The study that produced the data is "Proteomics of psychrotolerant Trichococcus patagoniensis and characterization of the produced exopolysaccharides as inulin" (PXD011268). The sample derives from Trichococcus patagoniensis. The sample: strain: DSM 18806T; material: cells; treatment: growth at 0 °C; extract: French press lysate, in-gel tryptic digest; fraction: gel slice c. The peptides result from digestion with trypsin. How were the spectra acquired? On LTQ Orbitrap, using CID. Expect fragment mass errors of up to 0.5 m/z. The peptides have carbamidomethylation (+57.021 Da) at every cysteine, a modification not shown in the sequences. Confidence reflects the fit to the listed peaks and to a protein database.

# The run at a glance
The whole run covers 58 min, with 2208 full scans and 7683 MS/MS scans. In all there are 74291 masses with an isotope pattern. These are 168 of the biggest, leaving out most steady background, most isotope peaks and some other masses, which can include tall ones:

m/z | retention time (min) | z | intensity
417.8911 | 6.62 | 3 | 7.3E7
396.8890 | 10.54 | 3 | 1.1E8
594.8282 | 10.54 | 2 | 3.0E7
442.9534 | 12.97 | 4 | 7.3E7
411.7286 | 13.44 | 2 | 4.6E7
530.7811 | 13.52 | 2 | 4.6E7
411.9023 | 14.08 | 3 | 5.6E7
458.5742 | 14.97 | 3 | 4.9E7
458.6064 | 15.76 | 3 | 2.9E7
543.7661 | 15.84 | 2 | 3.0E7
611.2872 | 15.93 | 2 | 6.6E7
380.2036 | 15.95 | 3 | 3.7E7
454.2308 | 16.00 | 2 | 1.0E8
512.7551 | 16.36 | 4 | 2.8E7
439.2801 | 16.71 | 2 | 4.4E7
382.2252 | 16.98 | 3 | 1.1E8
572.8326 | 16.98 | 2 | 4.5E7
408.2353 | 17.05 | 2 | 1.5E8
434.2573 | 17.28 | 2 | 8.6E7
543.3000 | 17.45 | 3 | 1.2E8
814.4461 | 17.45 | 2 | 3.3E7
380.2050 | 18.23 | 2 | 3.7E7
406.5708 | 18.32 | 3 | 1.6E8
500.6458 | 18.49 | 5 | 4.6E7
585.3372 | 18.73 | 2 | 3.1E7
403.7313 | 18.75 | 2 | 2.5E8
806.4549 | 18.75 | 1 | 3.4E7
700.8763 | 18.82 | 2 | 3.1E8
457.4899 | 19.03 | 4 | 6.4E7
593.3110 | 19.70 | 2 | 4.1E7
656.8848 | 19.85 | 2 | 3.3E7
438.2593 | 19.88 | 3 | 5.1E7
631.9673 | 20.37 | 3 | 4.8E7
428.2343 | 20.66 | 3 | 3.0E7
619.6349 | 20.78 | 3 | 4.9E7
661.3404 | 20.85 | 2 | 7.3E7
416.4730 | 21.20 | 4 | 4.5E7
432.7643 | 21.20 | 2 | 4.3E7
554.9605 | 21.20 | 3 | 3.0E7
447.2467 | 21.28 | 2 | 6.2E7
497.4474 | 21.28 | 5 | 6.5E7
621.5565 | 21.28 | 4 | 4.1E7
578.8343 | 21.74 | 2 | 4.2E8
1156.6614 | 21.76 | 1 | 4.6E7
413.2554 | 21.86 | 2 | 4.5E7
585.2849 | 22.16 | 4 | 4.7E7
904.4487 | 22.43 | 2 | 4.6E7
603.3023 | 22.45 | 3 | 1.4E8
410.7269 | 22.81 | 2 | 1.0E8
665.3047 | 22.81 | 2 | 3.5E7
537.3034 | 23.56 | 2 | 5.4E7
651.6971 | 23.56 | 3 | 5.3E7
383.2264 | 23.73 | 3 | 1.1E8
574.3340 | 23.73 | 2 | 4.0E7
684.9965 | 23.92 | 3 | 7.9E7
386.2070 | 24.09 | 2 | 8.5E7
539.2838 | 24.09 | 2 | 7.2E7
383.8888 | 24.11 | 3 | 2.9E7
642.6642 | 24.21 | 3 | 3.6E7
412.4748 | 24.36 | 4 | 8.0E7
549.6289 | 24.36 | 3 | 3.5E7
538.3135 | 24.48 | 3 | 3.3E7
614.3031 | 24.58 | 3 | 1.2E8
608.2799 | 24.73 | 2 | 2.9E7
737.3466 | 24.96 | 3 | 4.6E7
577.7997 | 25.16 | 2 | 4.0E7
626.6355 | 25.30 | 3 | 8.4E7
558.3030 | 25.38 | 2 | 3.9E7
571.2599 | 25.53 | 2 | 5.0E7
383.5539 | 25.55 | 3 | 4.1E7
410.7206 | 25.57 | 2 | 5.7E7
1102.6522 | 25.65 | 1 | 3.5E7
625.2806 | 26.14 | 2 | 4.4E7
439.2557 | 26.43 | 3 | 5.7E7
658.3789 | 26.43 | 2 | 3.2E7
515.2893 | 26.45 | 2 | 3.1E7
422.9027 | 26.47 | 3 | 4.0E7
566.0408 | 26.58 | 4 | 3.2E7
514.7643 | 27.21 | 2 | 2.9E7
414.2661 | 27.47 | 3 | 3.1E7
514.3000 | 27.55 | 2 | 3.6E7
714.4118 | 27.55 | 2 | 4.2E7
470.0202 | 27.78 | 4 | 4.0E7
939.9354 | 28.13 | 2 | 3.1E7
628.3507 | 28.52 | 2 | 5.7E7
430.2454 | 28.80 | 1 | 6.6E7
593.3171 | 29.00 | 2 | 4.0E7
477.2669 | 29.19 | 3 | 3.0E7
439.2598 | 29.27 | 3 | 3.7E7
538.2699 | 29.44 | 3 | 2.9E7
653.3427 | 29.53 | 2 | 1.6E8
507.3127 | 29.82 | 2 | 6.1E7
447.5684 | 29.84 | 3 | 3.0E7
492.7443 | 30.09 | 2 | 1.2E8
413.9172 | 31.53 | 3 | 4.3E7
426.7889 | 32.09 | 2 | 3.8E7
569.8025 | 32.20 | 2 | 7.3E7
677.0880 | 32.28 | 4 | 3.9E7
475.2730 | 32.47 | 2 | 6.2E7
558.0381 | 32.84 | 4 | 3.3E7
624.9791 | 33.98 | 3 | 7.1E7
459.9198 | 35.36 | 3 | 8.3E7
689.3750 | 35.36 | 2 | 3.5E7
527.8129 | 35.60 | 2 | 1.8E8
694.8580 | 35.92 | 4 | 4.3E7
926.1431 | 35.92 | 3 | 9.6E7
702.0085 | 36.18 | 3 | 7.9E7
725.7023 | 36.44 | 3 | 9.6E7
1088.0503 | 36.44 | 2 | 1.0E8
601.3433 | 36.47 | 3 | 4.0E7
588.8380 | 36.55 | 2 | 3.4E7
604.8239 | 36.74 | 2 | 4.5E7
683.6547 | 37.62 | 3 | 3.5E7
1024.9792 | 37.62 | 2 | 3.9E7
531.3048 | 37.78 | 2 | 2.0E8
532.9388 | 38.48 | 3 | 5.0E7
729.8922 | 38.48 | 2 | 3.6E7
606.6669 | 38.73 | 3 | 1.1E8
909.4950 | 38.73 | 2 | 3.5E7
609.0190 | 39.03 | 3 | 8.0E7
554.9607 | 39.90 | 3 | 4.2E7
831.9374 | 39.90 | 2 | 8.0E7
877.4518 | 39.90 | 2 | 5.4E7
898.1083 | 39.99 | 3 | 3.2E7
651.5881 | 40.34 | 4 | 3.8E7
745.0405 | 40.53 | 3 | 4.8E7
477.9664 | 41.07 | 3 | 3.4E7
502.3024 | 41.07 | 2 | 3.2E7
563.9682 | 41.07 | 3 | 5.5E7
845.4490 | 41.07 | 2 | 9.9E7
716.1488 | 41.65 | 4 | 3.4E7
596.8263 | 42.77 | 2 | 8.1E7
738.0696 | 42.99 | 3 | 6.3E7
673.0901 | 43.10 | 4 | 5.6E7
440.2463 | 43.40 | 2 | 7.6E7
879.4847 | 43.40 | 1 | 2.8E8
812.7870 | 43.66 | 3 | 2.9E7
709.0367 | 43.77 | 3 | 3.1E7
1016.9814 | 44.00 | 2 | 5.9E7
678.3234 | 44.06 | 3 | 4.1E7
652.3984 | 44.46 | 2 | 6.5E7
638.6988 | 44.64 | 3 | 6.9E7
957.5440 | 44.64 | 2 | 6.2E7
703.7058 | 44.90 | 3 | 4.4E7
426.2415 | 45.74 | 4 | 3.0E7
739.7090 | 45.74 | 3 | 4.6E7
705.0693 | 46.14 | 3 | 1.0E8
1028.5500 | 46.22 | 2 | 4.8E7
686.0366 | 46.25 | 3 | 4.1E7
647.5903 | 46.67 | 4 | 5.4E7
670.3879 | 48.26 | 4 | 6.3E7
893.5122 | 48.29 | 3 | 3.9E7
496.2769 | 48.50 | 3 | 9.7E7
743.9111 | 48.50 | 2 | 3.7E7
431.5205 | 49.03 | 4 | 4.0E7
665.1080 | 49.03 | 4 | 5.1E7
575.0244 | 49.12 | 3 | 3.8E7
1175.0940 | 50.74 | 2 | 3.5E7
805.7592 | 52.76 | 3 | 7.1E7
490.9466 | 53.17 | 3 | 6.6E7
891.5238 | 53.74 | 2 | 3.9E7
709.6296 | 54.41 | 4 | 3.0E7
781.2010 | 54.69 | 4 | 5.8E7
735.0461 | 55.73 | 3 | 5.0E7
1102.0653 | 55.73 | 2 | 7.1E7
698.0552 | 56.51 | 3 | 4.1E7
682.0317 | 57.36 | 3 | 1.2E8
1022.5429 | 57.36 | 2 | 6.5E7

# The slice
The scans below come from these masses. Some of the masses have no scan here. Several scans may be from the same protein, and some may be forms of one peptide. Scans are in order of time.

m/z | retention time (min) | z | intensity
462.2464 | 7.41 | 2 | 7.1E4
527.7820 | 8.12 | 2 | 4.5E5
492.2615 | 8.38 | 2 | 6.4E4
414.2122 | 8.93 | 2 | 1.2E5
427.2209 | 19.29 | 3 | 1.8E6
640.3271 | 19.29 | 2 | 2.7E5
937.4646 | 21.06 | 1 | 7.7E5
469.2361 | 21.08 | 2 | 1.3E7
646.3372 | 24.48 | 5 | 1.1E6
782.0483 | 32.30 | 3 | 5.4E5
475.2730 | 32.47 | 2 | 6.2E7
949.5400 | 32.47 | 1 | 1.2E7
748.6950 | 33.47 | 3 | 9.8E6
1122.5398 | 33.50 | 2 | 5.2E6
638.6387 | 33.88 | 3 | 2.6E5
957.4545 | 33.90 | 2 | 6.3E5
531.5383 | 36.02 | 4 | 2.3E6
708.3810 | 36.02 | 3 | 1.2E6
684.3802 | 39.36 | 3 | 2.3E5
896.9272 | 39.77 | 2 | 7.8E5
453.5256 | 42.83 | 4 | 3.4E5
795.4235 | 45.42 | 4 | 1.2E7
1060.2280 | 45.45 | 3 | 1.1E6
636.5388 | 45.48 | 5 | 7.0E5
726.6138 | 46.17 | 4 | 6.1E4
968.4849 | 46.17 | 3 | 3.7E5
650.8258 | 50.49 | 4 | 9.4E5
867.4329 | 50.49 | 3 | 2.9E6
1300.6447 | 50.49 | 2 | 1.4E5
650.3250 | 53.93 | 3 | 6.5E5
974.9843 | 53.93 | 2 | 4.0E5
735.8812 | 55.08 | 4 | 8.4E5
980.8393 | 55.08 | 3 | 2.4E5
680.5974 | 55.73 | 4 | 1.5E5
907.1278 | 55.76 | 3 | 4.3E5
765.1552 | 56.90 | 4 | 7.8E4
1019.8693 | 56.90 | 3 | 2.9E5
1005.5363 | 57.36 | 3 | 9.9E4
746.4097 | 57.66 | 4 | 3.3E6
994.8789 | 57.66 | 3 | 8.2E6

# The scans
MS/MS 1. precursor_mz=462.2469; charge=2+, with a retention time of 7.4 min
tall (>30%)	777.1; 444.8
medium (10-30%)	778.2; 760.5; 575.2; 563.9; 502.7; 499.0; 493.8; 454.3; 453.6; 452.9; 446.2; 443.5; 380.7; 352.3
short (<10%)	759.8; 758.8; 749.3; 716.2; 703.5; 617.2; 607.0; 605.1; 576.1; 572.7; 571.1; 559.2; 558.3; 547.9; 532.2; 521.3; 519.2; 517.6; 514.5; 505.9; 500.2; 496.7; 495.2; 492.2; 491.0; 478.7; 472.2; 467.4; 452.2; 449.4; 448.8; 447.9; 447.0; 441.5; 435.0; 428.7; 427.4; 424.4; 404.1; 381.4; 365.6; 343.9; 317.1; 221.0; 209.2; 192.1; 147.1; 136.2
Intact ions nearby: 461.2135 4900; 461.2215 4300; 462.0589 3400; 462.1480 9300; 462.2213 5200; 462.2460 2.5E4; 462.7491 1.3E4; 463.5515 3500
Labelled peaks:
147.1: y1 +K
317.1: y3 +AV
446.2: y4 +E
575.2: y5 +E
703.5: y6 +K
352.3: y6 2+
760.5: y7 +G
221.0: b2 +YG
607.0: b5 +KEE
777.1: b7 +AV
576.1: y5 13C
778.2: b7 13C
ID: YGKEEAVK
Confidence: 0.99

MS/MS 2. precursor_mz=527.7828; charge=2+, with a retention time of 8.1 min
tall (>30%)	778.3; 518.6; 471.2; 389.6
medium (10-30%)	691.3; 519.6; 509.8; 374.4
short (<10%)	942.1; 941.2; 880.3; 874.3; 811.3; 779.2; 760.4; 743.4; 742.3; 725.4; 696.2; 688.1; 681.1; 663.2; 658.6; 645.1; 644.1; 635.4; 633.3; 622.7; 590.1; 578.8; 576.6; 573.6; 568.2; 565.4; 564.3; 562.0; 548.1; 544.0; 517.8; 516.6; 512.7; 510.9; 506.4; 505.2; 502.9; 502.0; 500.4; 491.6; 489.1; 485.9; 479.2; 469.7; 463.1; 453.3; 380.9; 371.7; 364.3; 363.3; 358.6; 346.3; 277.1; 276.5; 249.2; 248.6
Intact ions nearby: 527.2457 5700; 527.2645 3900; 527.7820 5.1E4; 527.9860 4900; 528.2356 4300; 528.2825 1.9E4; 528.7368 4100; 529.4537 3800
Labelled peaks:
374.4: y3 +KAR
489.1: y4 +D
590.1: y5 +T
691.3: y6 +T
778.3: y7 +S
389.6: y7 2+
471.2: y8 2+ +Y
277.1: b2 +IY
880.3: b8
760.4: y7-H2O
380.9: y7-H2O 2+
663.2: b6-H2O
518.6: parent-H2O 2+
779.2: y7 13C
ID: IYSTTDKAR
Confidence: 0.99

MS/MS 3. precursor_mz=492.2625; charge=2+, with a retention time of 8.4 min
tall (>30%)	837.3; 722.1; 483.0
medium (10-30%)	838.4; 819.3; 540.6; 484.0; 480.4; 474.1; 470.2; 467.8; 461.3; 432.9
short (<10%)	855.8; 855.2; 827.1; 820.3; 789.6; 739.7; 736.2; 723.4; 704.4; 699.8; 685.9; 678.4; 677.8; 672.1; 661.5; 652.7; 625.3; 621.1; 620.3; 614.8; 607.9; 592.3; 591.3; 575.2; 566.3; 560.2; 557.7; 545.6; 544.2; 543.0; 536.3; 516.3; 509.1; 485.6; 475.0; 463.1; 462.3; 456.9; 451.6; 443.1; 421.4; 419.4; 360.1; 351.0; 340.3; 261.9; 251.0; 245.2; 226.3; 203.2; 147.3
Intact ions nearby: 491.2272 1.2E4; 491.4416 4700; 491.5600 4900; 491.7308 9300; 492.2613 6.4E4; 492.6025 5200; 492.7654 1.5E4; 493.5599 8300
Labelled peaks:
261.9: y2 +DK
432.9: b3 +RIY
722.1: b6 +STT
837.3: b7 +D
819.3: b7-H2O
483.0: parent-H2O 2+
838.4: b7 13C
ID: RIYSTTDK
Confidence: 0.85
Other possibilities: anything else [0.15]

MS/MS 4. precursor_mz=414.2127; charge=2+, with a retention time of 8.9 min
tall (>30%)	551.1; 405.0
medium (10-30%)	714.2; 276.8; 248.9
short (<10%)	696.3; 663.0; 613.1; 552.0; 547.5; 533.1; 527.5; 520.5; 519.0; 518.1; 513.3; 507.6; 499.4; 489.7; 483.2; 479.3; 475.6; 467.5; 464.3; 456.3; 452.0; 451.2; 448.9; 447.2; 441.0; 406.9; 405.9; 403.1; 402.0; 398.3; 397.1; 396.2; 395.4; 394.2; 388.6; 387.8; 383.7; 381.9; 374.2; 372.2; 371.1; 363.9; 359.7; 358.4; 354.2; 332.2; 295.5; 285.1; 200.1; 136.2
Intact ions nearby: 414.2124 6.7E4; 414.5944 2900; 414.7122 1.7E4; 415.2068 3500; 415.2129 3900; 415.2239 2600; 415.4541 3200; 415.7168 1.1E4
Labelled peaks:
551.1: y5
714.2: y6 +Y
276.8: b2 +IY
363.9: b3 +S
533.1: y5-H2O
696.3: y6-H2O
248.9: a2
405.0: parent-H2O 2+
136.2: imm Y
552.0: y5 13C
ID: IYSTTDK
Confidence: 0.80
Other possibilities: anything else [0.20]

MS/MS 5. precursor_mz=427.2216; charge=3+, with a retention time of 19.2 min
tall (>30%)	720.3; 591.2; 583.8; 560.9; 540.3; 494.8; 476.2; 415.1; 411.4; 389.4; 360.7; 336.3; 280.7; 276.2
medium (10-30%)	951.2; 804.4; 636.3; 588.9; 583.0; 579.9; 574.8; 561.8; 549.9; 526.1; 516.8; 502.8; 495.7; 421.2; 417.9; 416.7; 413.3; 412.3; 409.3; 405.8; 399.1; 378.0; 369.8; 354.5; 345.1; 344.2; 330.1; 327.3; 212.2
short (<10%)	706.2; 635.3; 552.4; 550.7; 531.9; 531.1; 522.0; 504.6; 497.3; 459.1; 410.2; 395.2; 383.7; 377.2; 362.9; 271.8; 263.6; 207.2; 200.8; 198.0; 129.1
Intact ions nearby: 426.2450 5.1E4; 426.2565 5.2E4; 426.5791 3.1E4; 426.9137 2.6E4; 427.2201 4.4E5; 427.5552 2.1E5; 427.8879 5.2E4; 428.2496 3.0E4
Labelled peaks:
276.2: y2 +TR
413.3: y3 +H
207.2: y3 2+
280.7: y4 2+ +F
345.1: y5 2+ +E
804.4: y6 +D
540.3: y8 2+ +KF
583.8: y9 2+ +S
591.2: b5
720.3: b6 +E
502.8: b8 2+ +FH
395.2: y3-H2O
383.7: y9-H2O 3+
360.7: b6 2+ or y8 3+
476.2: b4 or y7 2+
ID: LSKFDEFHTR
Confidence: 0.99

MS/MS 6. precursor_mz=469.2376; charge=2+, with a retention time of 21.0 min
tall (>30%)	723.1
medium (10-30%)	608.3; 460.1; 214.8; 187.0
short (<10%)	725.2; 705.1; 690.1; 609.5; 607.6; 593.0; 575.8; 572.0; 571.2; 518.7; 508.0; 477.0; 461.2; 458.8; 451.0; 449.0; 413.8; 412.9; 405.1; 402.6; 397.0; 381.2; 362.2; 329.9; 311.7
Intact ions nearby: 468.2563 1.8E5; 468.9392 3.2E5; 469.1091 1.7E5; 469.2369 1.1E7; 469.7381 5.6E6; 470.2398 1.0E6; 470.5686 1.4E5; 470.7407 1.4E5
Labelled peaks:
608.3: y5
723.1: y6 +D
214.8: b2 +DV
329.9: b3 +D
477.0: b4 +F
187.0: a2
460.1: parent-H2O 2+
ID: DVDFVNTK
Confidence: 0.99

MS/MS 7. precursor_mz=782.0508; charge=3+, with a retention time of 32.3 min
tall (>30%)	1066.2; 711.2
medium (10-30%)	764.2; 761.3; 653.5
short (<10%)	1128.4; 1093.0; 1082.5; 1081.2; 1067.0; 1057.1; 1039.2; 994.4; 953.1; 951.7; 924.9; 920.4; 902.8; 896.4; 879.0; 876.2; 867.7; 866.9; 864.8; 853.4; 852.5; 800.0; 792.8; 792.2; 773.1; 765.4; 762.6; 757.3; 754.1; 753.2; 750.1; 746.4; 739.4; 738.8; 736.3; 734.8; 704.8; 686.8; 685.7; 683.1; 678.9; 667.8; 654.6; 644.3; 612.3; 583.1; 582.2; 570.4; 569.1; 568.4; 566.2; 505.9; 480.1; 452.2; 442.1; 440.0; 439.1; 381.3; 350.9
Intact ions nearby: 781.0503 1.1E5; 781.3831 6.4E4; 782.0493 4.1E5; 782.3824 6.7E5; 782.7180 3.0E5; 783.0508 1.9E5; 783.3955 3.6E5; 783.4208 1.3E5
Labelled peaks:
761.3: y7
896.4: y16 2+
953.1: y17 2+ +L
1066.2: y19 2+ +PE
711.2: y19 3+
653.5: b12 2+
792.8: b14 2+ +YD
ID: VNPELSTQDHALYDPASPFSR
Confidence: 0.99

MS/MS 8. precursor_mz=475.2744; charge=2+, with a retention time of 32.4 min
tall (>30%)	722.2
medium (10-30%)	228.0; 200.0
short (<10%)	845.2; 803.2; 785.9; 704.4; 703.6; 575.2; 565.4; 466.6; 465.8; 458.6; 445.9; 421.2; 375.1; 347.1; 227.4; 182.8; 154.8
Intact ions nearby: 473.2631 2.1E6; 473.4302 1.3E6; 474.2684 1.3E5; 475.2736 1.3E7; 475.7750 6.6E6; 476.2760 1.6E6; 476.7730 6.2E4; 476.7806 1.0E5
Labelled peaks:
575.2: y5
722.2: y6 +F
228.0: b2 +NI
375.1: b3 +F
803.2: b7
200.0: a2
347.1: a3
ID: NIFETVVK
Confidence: 0.99

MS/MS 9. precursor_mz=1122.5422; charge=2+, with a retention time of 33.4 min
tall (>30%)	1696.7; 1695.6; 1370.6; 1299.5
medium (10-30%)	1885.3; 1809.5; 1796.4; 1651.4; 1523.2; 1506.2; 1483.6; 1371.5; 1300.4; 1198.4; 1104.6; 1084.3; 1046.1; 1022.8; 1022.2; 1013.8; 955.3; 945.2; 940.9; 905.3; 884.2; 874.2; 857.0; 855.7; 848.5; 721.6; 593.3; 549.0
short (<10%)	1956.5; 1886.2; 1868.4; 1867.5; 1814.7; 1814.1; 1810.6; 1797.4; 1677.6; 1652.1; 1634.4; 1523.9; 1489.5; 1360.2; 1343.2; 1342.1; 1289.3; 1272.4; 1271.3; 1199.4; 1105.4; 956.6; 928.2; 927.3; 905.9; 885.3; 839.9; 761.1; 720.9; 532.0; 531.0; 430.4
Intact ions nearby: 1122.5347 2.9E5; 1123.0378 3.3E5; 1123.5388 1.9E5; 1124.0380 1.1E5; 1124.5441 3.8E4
Labelled peaks:
593.3: y5
720.9: y6 +Q
884.2: y7 +Y
955.3: y8 +A
1084.3: y9 +E
1198.4: y10 +N
1299.5: y11 +T
1370.6: y12 +A
1483.6: y13 +L
1695.6: y15 +PD
848.5: y15 2+
1809.5: y16 +N
905.3: y16 2+
940.9: y17 2+ +A
1022.2: y18 2+ +Y
549.0: b5
761.1: b7 +PD
874.2: b8 +L
945.2: b9 +A
1046.1: b10 +T
1289.3: b12 +NE
1360.2: b13 +A
1651.4: b15 +YQ
1814.7: b16 +Y
1956.5: b18 +AA
1677.6: y15-H2O
531.0: b5-H2O
857.0: b8-NH3
927.3: b9-H2O
928.2: b9-NH3
1271.3: b12-H2O
1272.4: b12-NH3
1634.4: b15-NH3
1796.4: b16-H2O
1867.5: b17-H2O
885.3: y7 13C
1199.4: y10 13C
1300.4: y11 13C
1371.5: y12 13C
1696.7: y15 13C
1797.4: b16-H2O 13C
1810.6: y16 13C
1868.4: b17-H2O 13C
ID: EAYANPDLATNEAYQYAAIR
Confidence: 0.99

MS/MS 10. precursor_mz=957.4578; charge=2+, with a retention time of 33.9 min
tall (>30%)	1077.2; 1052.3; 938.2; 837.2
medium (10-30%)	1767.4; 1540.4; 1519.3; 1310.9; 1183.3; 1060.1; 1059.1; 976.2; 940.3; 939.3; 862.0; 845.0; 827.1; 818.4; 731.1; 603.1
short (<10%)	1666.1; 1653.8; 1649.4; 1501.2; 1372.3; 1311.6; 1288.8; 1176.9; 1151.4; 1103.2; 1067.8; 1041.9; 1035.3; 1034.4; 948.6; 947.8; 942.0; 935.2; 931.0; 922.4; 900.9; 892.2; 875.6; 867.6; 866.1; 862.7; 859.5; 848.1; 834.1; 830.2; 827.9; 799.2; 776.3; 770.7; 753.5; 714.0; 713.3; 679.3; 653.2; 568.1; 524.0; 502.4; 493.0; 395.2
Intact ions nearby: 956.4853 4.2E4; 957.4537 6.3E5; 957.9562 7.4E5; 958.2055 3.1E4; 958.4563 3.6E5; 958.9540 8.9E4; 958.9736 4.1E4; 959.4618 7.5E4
Labelled peaks:
395.2: y3 +FTK
524.0: y4 +E
653.2: y5 +E
837.2: y7 +PS
938.2: y8 +T
1052.3: y9 +N
1183.3: y10 +M
1540.4: y13 +NDQ
770.7: y13 2+
827.1: y14 2+ +L
900.9: y15 2+ +F
603.1: b5
731.1: b6 +Q
862.0: b7 +M
976.2: b8 +N
1077.2: b9 +T
1519.3: b13
1767.4: b15 +FT
1035.3: y9-NH3
818.4: y14-H2O 2+
713.3: b6-H2O
714.0: b6-NH3
845.0: b7-NH3
1059.1: b9-H2O
1060.1: b9-NH3
1372.3: b12-H2O
1649.4: b14-NH3
834.1: a7
939.3: y8 13C
ID: IFLNDQMNTPSEEFTK
Confidence: 0.99

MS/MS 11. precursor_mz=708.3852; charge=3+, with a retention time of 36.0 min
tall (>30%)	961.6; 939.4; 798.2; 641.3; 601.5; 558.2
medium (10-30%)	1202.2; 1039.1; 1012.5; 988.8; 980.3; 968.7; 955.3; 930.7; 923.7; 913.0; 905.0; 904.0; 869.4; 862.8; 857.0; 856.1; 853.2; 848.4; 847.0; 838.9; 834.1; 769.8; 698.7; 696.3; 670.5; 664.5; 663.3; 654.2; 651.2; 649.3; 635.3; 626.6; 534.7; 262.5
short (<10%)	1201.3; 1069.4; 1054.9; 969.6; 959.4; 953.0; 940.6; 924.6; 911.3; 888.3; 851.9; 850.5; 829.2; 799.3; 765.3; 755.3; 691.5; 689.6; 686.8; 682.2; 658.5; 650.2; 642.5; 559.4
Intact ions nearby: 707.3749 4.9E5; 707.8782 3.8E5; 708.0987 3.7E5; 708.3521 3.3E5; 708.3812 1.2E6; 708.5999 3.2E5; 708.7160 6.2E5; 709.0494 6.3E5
Labelled peaks:
651.2: y6
798.2: y7 +F
911.3: y8 +I
769.8: y14 2+
834.1: y15 2+ +K
869.4: y16 2+ +A
913.0: y17 2+ +S
961.6: y18 2+ +P
641.3: y18 3+
670.5: y19 3+ +S
689.6: y20 3+ +G
534.7: b11 2+
663.3: b14 2+ +GSI
765.3: b16 2+ +FG
847.0: b17 2+ +Y
939.4: b19 2+ +NA
682.2: b8-H2O
930.7: b19-H2O 2+
904.0: b18 2+ or y17-H2O 2+
799.3: y7 13C
ID: GGSPSAKDRVLGSIFGYNAVK
Confidence: 0.99

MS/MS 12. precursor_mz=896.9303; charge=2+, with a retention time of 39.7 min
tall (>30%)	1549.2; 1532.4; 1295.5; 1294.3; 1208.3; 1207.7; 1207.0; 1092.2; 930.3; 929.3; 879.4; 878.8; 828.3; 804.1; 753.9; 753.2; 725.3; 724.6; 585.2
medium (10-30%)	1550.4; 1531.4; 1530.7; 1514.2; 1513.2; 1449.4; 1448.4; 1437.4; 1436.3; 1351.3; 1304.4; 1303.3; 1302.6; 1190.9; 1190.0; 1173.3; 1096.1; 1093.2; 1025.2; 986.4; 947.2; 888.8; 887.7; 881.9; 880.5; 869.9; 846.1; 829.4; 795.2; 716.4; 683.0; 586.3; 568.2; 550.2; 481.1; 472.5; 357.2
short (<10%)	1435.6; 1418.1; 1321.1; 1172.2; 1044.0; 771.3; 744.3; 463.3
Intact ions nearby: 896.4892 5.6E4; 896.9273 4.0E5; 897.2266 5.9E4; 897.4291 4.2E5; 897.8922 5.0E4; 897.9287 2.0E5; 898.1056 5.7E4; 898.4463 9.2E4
Labelled peaks:
357.2: y3 +LPK
585.2: y5 +ID
771.3: y6 +W
828.3: y7 +G
929.3: y8 +T
1092.2: y9 +Y
1207.7: y10 +D
1294.3: y11 +S
1351.3: y12 +G
1448.4: y13 +P
724.6: y13 2+
753.2: y14 2+ +G
804.1: y15 2+ +T
1208.3: b12
1436.3: b14 +ID
1549.2: b15 +L
481.1: b6-H2O
683.0: b8-H2O
846.1: b9-H2O
947.2: b10-H2O
1303.3: b13-H2O
1531.4: b15-H2O
568.2: y5-NH3 or b7-H2O
887.7: parent-H2O 2+
586.3: y5 13C
829.4: y7 13C
930.3: y8 13C
1093.2: y9 13C
1295.5: y11 13C
1304.4: b13-H2O 13C
1437.4: b14 13C
1449.4: y13 13C
ID: EGTGPGSDYTGWIDLPK
Confidence: 0.99

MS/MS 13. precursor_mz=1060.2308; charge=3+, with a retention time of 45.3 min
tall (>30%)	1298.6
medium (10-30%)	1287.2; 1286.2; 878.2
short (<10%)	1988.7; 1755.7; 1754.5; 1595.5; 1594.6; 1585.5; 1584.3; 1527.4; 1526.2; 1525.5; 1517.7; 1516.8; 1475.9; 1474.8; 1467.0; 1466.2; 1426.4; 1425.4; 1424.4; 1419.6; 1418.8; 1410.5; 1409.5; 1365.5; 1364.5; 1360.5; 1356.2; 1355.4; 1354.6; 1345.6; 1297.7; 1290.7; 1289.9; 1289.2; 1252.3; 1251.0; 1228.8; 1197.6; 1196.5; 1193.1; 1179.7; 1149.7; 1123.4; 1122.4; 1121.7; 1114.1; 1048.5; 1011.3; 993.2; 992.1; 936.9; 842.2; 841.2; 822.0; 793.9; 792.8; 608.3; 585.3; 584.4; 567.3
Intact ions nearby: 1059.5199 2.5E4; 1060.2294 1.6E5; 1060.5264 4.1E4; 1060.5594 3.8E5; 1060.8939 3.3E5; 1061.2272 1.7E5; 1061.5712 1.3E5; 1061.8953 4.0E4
Labelled peaks:
608.3: y5
1122.4: y10
1364.5: y12 +LE
878.2: y16 2+
992.1: y18 2+ +LD
1149.7: y21 2+ +AED
1193.1: y22 2+ +S
1298.6: y24 2+ +PL
1354.6: y25 2+ +I
1418.8: y26 2+ +Q
1525.5: y28 2+ +TI
584.4: b5
1196.5: b11
1424.4: b13 +LD
1228.8: b23 2+
1286.2: b24 2+ +D
567.3: b5-NH3
585.3: b5 13C
1123.4: y10 13C
1197.6: b11 13C
1365.5: y12 13C
1425.4: b13 13C
ID: KTIQIPLSAEDLDGLGYLEGKDVDFVNTK
Confidence: 0.99

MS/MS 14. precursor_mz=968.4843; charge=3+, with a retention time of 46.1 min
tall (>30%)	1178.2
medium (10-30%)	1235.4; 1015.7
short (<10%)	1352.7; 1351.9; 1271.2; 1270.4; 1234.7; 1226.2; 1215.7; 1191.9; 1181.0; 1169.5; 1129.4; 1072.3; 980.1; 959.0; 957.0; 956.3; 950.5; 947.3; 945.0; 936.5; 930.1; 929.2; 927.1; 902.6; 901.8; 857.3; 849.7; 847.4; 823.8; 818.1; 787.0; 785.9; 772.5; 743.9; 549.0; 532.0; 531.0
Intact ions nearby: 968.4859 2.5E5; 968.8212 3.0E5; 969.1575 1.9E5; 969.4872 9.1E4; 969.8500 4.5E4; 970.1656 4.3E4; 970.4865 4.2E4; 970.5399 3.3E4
Relative to scan 9, this peptide measures about 659.36 Da heavier. The peaks in common include scan 9's b5. Shifted by that mass, divided by the ion's charge: that scan's y15 2+ to 1178.2 (y20 2+ here), y16 2+ to 1235.4 (y21 2+ here).
Labelled peaks:
980.1: y16 2+
1015.7: y17 2+ +A
1072.3: y18 2+ +L
1129.4: y19 2+ +D
1178.2: y20 2+ +P
785.9: y20 3+
1235.4: y21 2+ +N
901.8: y23 3+ +YA
549.0: b5
1234.7: y10-H2O
ID: EAYANPDLATNEAYQYAAIRNILYR
Confidence: 0.90

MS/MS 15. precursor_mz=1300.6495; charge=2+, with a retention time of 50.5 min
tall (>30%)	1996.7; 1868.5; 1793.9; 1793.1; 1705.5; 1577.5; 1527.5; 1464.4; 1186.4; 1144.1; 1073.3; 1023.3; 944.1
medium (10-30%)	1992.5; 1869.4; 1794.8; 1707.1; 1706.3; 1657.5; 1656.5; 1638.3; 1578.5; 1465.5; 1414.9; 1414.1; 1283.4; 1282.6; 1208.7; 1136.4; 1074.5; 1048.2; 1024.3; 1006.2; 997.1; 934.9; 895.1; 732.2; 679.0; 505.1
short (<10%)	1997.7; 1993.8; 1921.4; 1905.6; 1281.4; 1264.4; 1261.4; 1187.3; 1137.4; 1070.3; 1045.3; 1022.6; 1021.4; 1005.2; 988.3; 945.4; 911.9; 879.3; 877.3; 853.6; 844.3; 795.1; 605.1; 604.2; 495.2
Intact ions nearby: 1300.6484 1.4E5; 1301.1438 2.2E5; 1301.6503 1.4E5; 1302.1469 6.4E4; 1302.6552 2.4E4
Labelled peaks:
505.1: y5
604.2: y6 +V
732.2: y7 +Q
895.1: y8 +Y
1023.3: y9 +Q
1136.4: y10 +I
1527.5: y13 +LDY
1656.5: y14 +E
1992.5: y17 +AQH
997.1: y17 2+
1070.3: y18 2+ +F
1144.1: y19 2+ +F
1208.7: y20 2+ +E
679.0: b6
944.1: b8 +QH
1073.3: b9 +E
1186.4: b10 +L
1464.4: b12 +DY
1577.5: b13 +I
1705.5: b14 +Q
1868.5: b15 +Y
934.9: b15 2+
1996.7: b16 +Q
877.3: y8-H2O
1005.2: y9-H2O
1006.2: y9-NH3
1281.4: y11-H2O
1045.3: a9
1024.3: y9 13C
1137.4: y10 13C
1187.3: b10 13C
1465.5: b12 13C
1578.5: b13 13C
1657.5: y14 13C
1706.3: b14 13C
1869.4: b15 13C
1997.7: b16 13C
ID: ALEFFAQHELDYIQYQVTAADK
Confidence: 0.99

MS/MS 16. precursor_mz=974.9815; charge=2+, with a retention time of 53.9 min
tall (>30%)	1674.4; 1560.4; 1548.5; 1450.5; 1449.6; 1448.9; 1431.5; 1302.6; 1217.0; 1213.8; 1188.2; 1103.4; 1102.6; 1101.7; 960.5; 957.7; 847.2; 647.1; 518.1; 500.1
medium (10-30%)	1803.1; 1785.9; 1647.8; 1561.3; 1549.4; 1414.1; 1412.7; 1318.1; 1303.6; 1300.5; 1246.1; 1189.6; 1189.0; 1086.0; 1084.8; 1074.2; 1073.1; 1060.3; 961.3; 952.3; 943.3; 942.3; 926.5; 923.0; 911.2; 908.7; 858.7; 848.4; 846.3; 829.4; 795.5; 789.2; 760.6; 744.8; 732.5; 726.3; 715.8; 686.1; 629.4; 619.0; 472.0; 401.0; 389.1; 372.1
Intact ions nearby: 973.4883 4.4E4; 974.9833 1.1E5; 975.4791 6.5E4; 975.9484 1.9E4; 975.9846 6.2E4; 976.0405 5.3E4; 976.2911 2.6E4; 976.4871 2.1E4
Labelled peaks:
389.1: y3 +NQK
518.1: y4 +E
732.5: y6 +TL
847.2: y7 +D
960.5: y8 +I
1188.2: y10 +DI
1302.6: y11 +N
1449.6: y12 +F
1548.5: y13 +V
1647.8: y14 +V
401.0: b4
500.1: b5 +V
647.1: b6 +F
1102.6: b10
1431.5: b13 +DTL
1560.4: b14 +E
372.1: y3-NH3
942.3: y8-H2O
1300.5: b12-H2O
472.0: a5
619.0: a6
961.3: a9
848.4: y7 13C
1303.6: y11 13C
1450.5: y12 13C
1549.4: y13 13C
1561.3: b14 13C
ID: GDEVVFNDIIDTLENQK
Confidence: 0.99

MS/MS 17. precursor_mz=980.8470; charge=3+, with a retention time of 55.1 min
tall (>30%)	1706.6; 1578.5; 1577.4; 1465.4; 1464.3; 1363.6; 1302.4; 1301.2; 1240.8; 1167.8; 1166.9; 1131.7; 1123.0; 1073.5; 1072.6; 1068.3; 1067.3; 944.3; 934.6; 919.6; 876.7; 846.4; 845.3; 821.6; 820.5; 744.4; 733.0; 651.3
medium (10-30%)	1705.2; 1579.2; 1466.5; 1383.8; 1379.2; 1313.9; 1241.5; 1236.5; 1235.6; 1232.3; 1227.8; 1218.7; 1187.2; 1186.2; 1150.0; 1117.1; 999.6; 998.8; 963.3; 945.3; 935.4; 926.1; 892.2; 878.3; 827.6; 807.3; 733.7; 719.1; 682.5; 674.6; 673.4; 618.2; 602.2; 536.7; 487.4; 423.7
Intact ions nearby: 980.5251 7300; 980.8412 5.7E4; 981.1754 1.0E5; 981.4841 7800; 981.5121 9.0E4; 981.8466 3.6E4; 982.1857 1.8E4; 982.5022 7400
Relative to scan 15, the neutral mass is about 340.23 Da heavier. Recurring here: that scan's b9 and b10. Moved by the same mass, divided by the ion's charge: scan 15's y5 to 845.3 (y8 here), y7 to 1072.6 (y10 here), y8 to 1235.6 (y11 here), y9 to 1363.6 (y12 here), y17 2+ to 1166.9 (y20 2+ here).
Labelled peaks:
602.2: y5
744.4: y7 +AA
845.3: y8 +T
1072.6: y10 +QV
536.7: y10 2+
1235.6: y11 +Y
618.2: y11 2+
1363.6: y12 +Q
682.5: y12 2+
820.5: y14 2+ +YI
878.3: y15 2+ +D
1067.3: y18 2+ +HEL
1131.7: y19 2+ +Q
1166.9: y20 2+ +A
1240.8: y21 2+ +F
827.6: y21 3+
1313.9: y22 2+ +F
876.7: y22 3+
919.6: y23 3+ +E
807.3: b7
1073.5: b9 +HE
1186.2: b10 +L
1301.2: b11 +D
651.3: b11 2+
733.0: b12 2+ +Y
1227.8: b21 2+
1383.8: b24 2+ +KAL
487.4: y4 or y13-NH3 3+
673.4: y6 or y12-H2O 2+
934.6: y16 2+ or b15 2+
944.3: y9 or b8
998.8: b16 2+ or y17 2+
846.4: y8 13C
1302.4: b11 13C
ID: ALEFFAQHELDYIQYQVTAADKALR
Confidence: 0.99

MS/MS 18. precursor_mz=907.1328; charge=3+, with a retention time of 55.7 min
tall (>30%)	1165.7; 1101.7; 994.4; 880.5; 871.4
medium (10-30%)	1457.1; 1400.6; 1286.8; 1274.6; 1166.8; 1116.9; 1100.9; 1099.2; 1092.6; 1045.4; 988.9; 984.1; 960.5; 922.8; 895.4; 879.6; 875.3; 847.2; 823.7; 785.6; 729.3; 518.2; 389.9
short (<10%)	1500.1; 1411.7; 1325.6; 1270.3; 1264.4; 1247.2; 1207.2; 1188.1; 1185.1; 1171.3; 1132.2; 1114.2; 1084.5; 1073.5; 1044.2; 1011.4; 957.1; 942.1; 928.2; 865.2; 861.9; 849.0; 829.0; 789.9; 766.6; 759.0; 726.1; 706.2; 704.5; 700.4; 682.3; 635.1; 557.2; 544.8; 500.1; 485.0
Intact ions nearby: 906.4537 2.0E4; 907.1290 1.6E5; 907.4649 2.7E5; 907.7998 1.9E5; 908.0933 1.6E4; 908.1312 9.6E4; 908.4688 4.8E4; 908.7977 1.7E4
Relative to scan 16, this peptide measures about 770.43 Da heavier. The peaks in common include that scan's y4, y7 and y8.
Labelled peaks:
518.2: y4
847.2: y7 +DTL
960.5: y8 +I
1073.5: y9 +I
1116.9: y20 2+
766.6: b15 2+
880.5: b17 2+ +DI
994.4: b19 2+ +ID
1045.4: b20 2+ +T
1101.7: b21 2+ +L
1165.7: b22 2+ +E
500.1: y4-H2O
700.4: b14-H2O 2+
871.4: b17-H2O 2+
1092.6: b21-H2O 2+
ID: GGICVGVKGDEVVFNDIIDTLENQK
Confidence: 0.99

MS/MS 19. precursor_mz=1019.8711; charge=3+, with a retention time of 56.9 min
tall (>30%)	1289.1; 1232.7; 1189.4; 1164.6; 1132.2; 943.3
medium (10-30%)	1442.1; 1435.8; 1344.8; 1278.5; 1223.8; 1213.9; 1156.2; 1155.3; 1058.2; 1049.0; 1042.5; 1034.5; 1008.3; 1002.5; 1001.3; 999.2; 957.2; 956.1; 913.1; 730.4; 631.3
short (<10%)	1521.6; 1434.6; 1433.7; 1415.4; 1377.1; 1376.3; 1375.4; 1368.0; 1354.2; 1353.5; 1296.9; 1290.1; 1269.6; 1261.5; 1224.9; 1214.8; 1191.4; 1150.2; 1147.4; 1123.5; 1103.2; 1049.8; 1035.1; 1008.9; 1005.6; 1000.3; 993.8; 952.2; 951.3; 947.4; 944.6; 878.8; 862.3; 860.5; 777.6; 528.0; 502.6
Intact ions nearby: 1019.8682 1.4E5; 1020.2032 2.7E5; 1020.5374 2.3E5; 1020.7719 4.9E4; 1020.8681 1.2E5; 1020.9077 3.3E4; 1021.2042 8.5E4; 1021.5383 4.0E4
Labelled peaks:
631.3: y5
730.4: y6 +V
943.3: y8 +NV
1042.5: y9 +V
862.3: y15 2+
913.1: y16 2+ +T
1034.5: y18 2+ +EI
1132.2: y20 2+ +PV
1189.4: y21 2+ +N
1232.7: y22 2+ +S
1289.1: y23 2+ +I
1354.2: y24 2+ +E
1008.3: b18 2+
1058.2: b19 2+ +V
1164.6: b21 2+ +NV
1213.9: b22 2+ +V
1278.5: b23 2+ +E
1442.1: b26 2+ +TLI
1223.8: y22-H2O 2+
1344.8: y24-H2O 2+
1049.0: b19-H2O 2+
1269.6: b23-H2O 2+
ID: TSYEISNPVEITTHSNEIVNVVETLIR
Confidence: 0.99

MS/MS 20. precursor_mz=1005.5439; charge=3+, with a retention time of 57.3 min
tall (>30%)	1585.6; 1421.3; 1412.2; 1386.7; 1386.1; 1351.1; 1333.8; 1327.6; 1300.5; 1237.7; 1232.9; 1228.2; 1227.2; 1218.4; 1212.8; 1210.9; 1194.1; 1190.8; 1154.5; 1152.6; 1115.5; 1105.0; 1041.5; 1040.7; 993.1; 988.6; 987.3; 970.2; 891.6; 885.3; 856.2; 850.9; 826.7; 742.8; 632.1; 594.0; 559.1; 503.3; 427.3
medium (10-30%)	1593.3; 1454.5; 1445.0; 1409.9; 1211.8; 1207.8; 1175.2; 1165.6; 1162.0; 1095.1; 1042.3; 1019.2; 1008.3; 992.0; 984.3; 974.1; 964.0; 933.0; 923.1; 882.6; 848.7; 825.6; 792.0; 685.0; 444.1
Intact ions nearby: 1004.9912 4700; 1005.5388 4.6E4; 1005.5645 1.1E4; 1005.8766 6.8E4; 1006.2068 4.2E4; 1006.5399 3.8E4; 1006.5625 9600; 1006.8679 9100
Labelled peaks:
503.3: y5
882.6: y18 2+
987.3: y20 2+ +PI
1227.2: y25 2+
933.0: b19 2+
1228.2: b24 2+
1327.6: b27 2+ +GAA
ID: FTVLTPVGLLPIAVSGADIDALM(+31.99)QGAADAR
Confidence: 0.40
Other possibilities: anything else [0.60]

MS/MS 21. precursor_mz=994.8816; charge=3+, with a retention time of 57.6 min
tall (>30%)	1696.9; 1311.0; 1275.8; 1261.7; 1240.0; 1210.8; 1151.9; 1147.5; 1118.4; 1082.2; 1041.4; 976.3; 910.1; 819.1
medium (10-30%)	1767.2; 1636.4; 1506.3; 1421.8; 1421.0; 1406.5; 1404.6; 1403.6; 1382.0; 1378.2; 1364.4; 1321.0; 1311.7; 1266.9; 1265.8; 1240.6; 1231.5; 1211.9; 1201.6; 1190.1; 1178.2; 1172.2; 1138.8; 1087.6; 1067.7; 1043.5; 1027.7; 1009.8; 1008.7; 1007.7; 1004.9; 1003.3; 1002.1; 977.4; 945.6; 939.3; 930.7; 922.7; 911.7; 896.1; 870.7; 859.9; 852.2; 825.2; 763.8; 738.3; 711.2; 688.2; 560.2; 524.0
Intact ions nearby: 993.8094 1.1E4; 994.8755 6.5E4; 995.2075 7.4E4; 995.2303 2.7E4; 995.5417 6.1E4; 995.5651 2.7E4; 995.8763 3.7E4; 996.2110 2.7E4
Labelled peaks:
560.2: y6
688.2: y7 +Q
819.1: y8 +M
1003.3: y10 +AL
1118.4: y11 +D
1231.5: y12 +I
738.3: y15 2+ +GAD
922.7: y19 2+
1027.7: y21 2+ +LP
1210.8: y25 2+
1261.7: y26 2+ +T
1041.4: b10
1421.8: b14
1082.2: b22 2+
1240.6: b25 2+ +MQG
1275.8: b26 2+ +A
1311.7: b27 2+ +A
ID: FTVLTPVGLLPIAVSGADIDALMQGAADAR
Confidence: 0.90

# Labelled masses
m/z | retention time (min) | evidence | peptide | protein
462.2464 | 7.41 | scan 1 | YGKEEAVK | pgi
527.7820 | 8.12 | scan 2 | IYSTTDKAR | pgi
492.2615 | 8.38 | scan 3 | RIYSTTDK | pgi
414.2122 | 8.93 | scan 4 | IYSTTDK (uncertain) | pgi, if the peptide is right
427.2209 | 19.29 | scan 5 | LSKFDEFHTR | pfkA
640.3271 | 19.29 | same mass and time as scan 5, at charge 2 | LSKFDEFHTR | pfkA
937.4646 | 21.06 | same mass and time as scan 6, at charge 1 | DVDFVNTK | pgi
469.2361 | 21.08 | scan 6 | DVDFVNTK | pgi
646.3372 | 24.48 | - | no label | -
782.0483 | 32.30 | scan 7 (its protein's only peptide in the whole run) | VNPELSTQDHALYDPASPFSR | Carboxynorspermidine decarboxylase (A0A2T5IAW6) (rests on one peptide)
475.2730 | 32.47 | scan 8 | NIFETVVK | pgi
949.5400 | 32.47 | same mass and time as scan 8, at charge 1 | NIFETVVK | pgi
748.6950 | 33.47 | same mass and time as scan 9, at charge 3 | EAYANPDLATNEAYQYAAIR | pgi
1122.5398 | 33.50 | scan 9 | EAYANPDLATNEAYQYAAIR | pgi
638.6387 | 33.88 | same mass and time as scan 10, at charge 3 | IFLNDQMNTPSEEFTK | Restriction endonuclease type I HsdR N-terminal domain-containing protein (A0A2T5IMY4)
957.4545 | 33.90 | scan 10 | IFLNDQMNTPSEEFTK | Restriction endonuclease type I HsdR N-terminal domain-containing protein (A0A2T5IMY4)
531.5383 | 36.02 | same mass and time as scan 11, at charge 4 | GGSPSAKDRVLGSIFGYNAVK | pfkA
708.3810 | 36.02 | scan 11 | GGSPSAKDRVLGSIFGYNAVK | pfkA
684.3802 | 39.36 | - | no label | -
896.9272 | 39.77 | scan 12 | EGTGPGSDYTGWIDLPK | pgi
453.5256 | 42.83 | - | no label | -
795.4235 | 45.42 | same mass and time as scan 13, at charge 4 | KTIQIPLSAEDLDGLGYLEGKDVDFVNTK | pgi
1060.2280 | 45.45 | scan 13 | KTIQIPLSAEDLDGLGYLEGKDVDFVNTK | pgi
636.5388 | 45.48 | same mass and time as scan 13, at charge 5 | KTIQIPLSAEDLDGLGYLEGKDVDFVNTK | pgi
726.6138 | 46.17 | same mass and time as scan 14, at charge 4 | EAYANPDLATNEAYQYAAIRNILYR | pgi
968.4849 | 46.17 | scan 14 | EAYANPDLATNEAYQYAAIRNILYR | pgi
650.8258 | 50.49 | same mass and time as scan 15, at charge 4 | ALEFFAQHELDYIQYQVTAADK | pgi
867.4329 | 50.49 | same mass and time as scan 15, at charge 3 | ALEFFAQHELDYIQYQVTAADK | pgi
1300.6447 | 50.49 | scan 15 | ALEFFAQHELDYIQYQVTAADK | pgi
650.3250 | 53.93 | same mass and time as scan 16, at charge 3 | GDEVVFNDIIDTLENQK | pfkA
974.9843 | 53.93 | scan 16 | GDEVVFNDIIDTLENQK | pfkA
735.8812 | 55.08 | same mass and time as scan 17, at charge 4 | ALEFFAQHELDYIQYQVTAADKALR | pgi
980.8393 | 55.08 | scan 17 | ALEFFAQHELDYIQYQVTAADKALR | pgi
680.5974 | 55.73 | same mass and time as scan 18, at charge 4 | GGICVGVKGDEVVFNDIIDTLENQK | pfkA
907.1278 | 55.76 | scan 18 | GGICVGVKGDEVVFNDIIDTLENQK | pfkA
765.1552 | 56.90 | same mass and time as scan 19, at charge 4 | TSYEISNPVEITTHSNEIVNVVETLIR | Restriction endonuclease type I HsdR N-terminal domain-containing protein (A0A2T5IMY4)
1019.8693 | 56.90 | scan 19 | TSYEISNPVEITTHSNEIVNVVETLIR | Restriction endonuclease type I HsdR N-terminal domain-containing protein (A0A2T5IMY4)
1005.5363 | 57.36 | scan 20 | FTVLTPVGLLPIAVSGADIDALM(+31.99)QGAADAR (only a guess) | pgi, if the peptide is right
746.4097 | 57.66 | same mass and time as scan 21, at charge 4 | FTVLTPVGLLPIAVSGADIDALMQGAADAR | pgi
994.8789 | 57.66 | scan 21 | FTVLTPVGLLPIAVSGADIDALMQGAADAR | pgi

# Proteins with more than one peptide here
- Scans 1, 2, 3, 6, 8, 9, 12, 13, 14, 15, 17 and 21: 12 peptides of Glucose-6-phosphate isomerase (pgi, A0A2T5IJ61). These scans cover residues 11-52, 166-183, 208-262, 323-330 and 336-364 of its 448 residues. Scans 4 and 20 may belong here too.
- Scans 5, 11, 16 and 18: 4 peptides of ATP-dependent 6-phosphofructokinase (pfkA, A0A2T5ILH8). These scans cover residues 234-243, 253-273 and 280-304 of its 320 residues.
- Scans 10 and 19: 2 peptides of Restriction endonuclease type I HsdR N-terminal domain-containing protein (C8U37_10572, A0A2T5IMY4). These scans cover residues 179-194 and 324-350 of its 350 residues.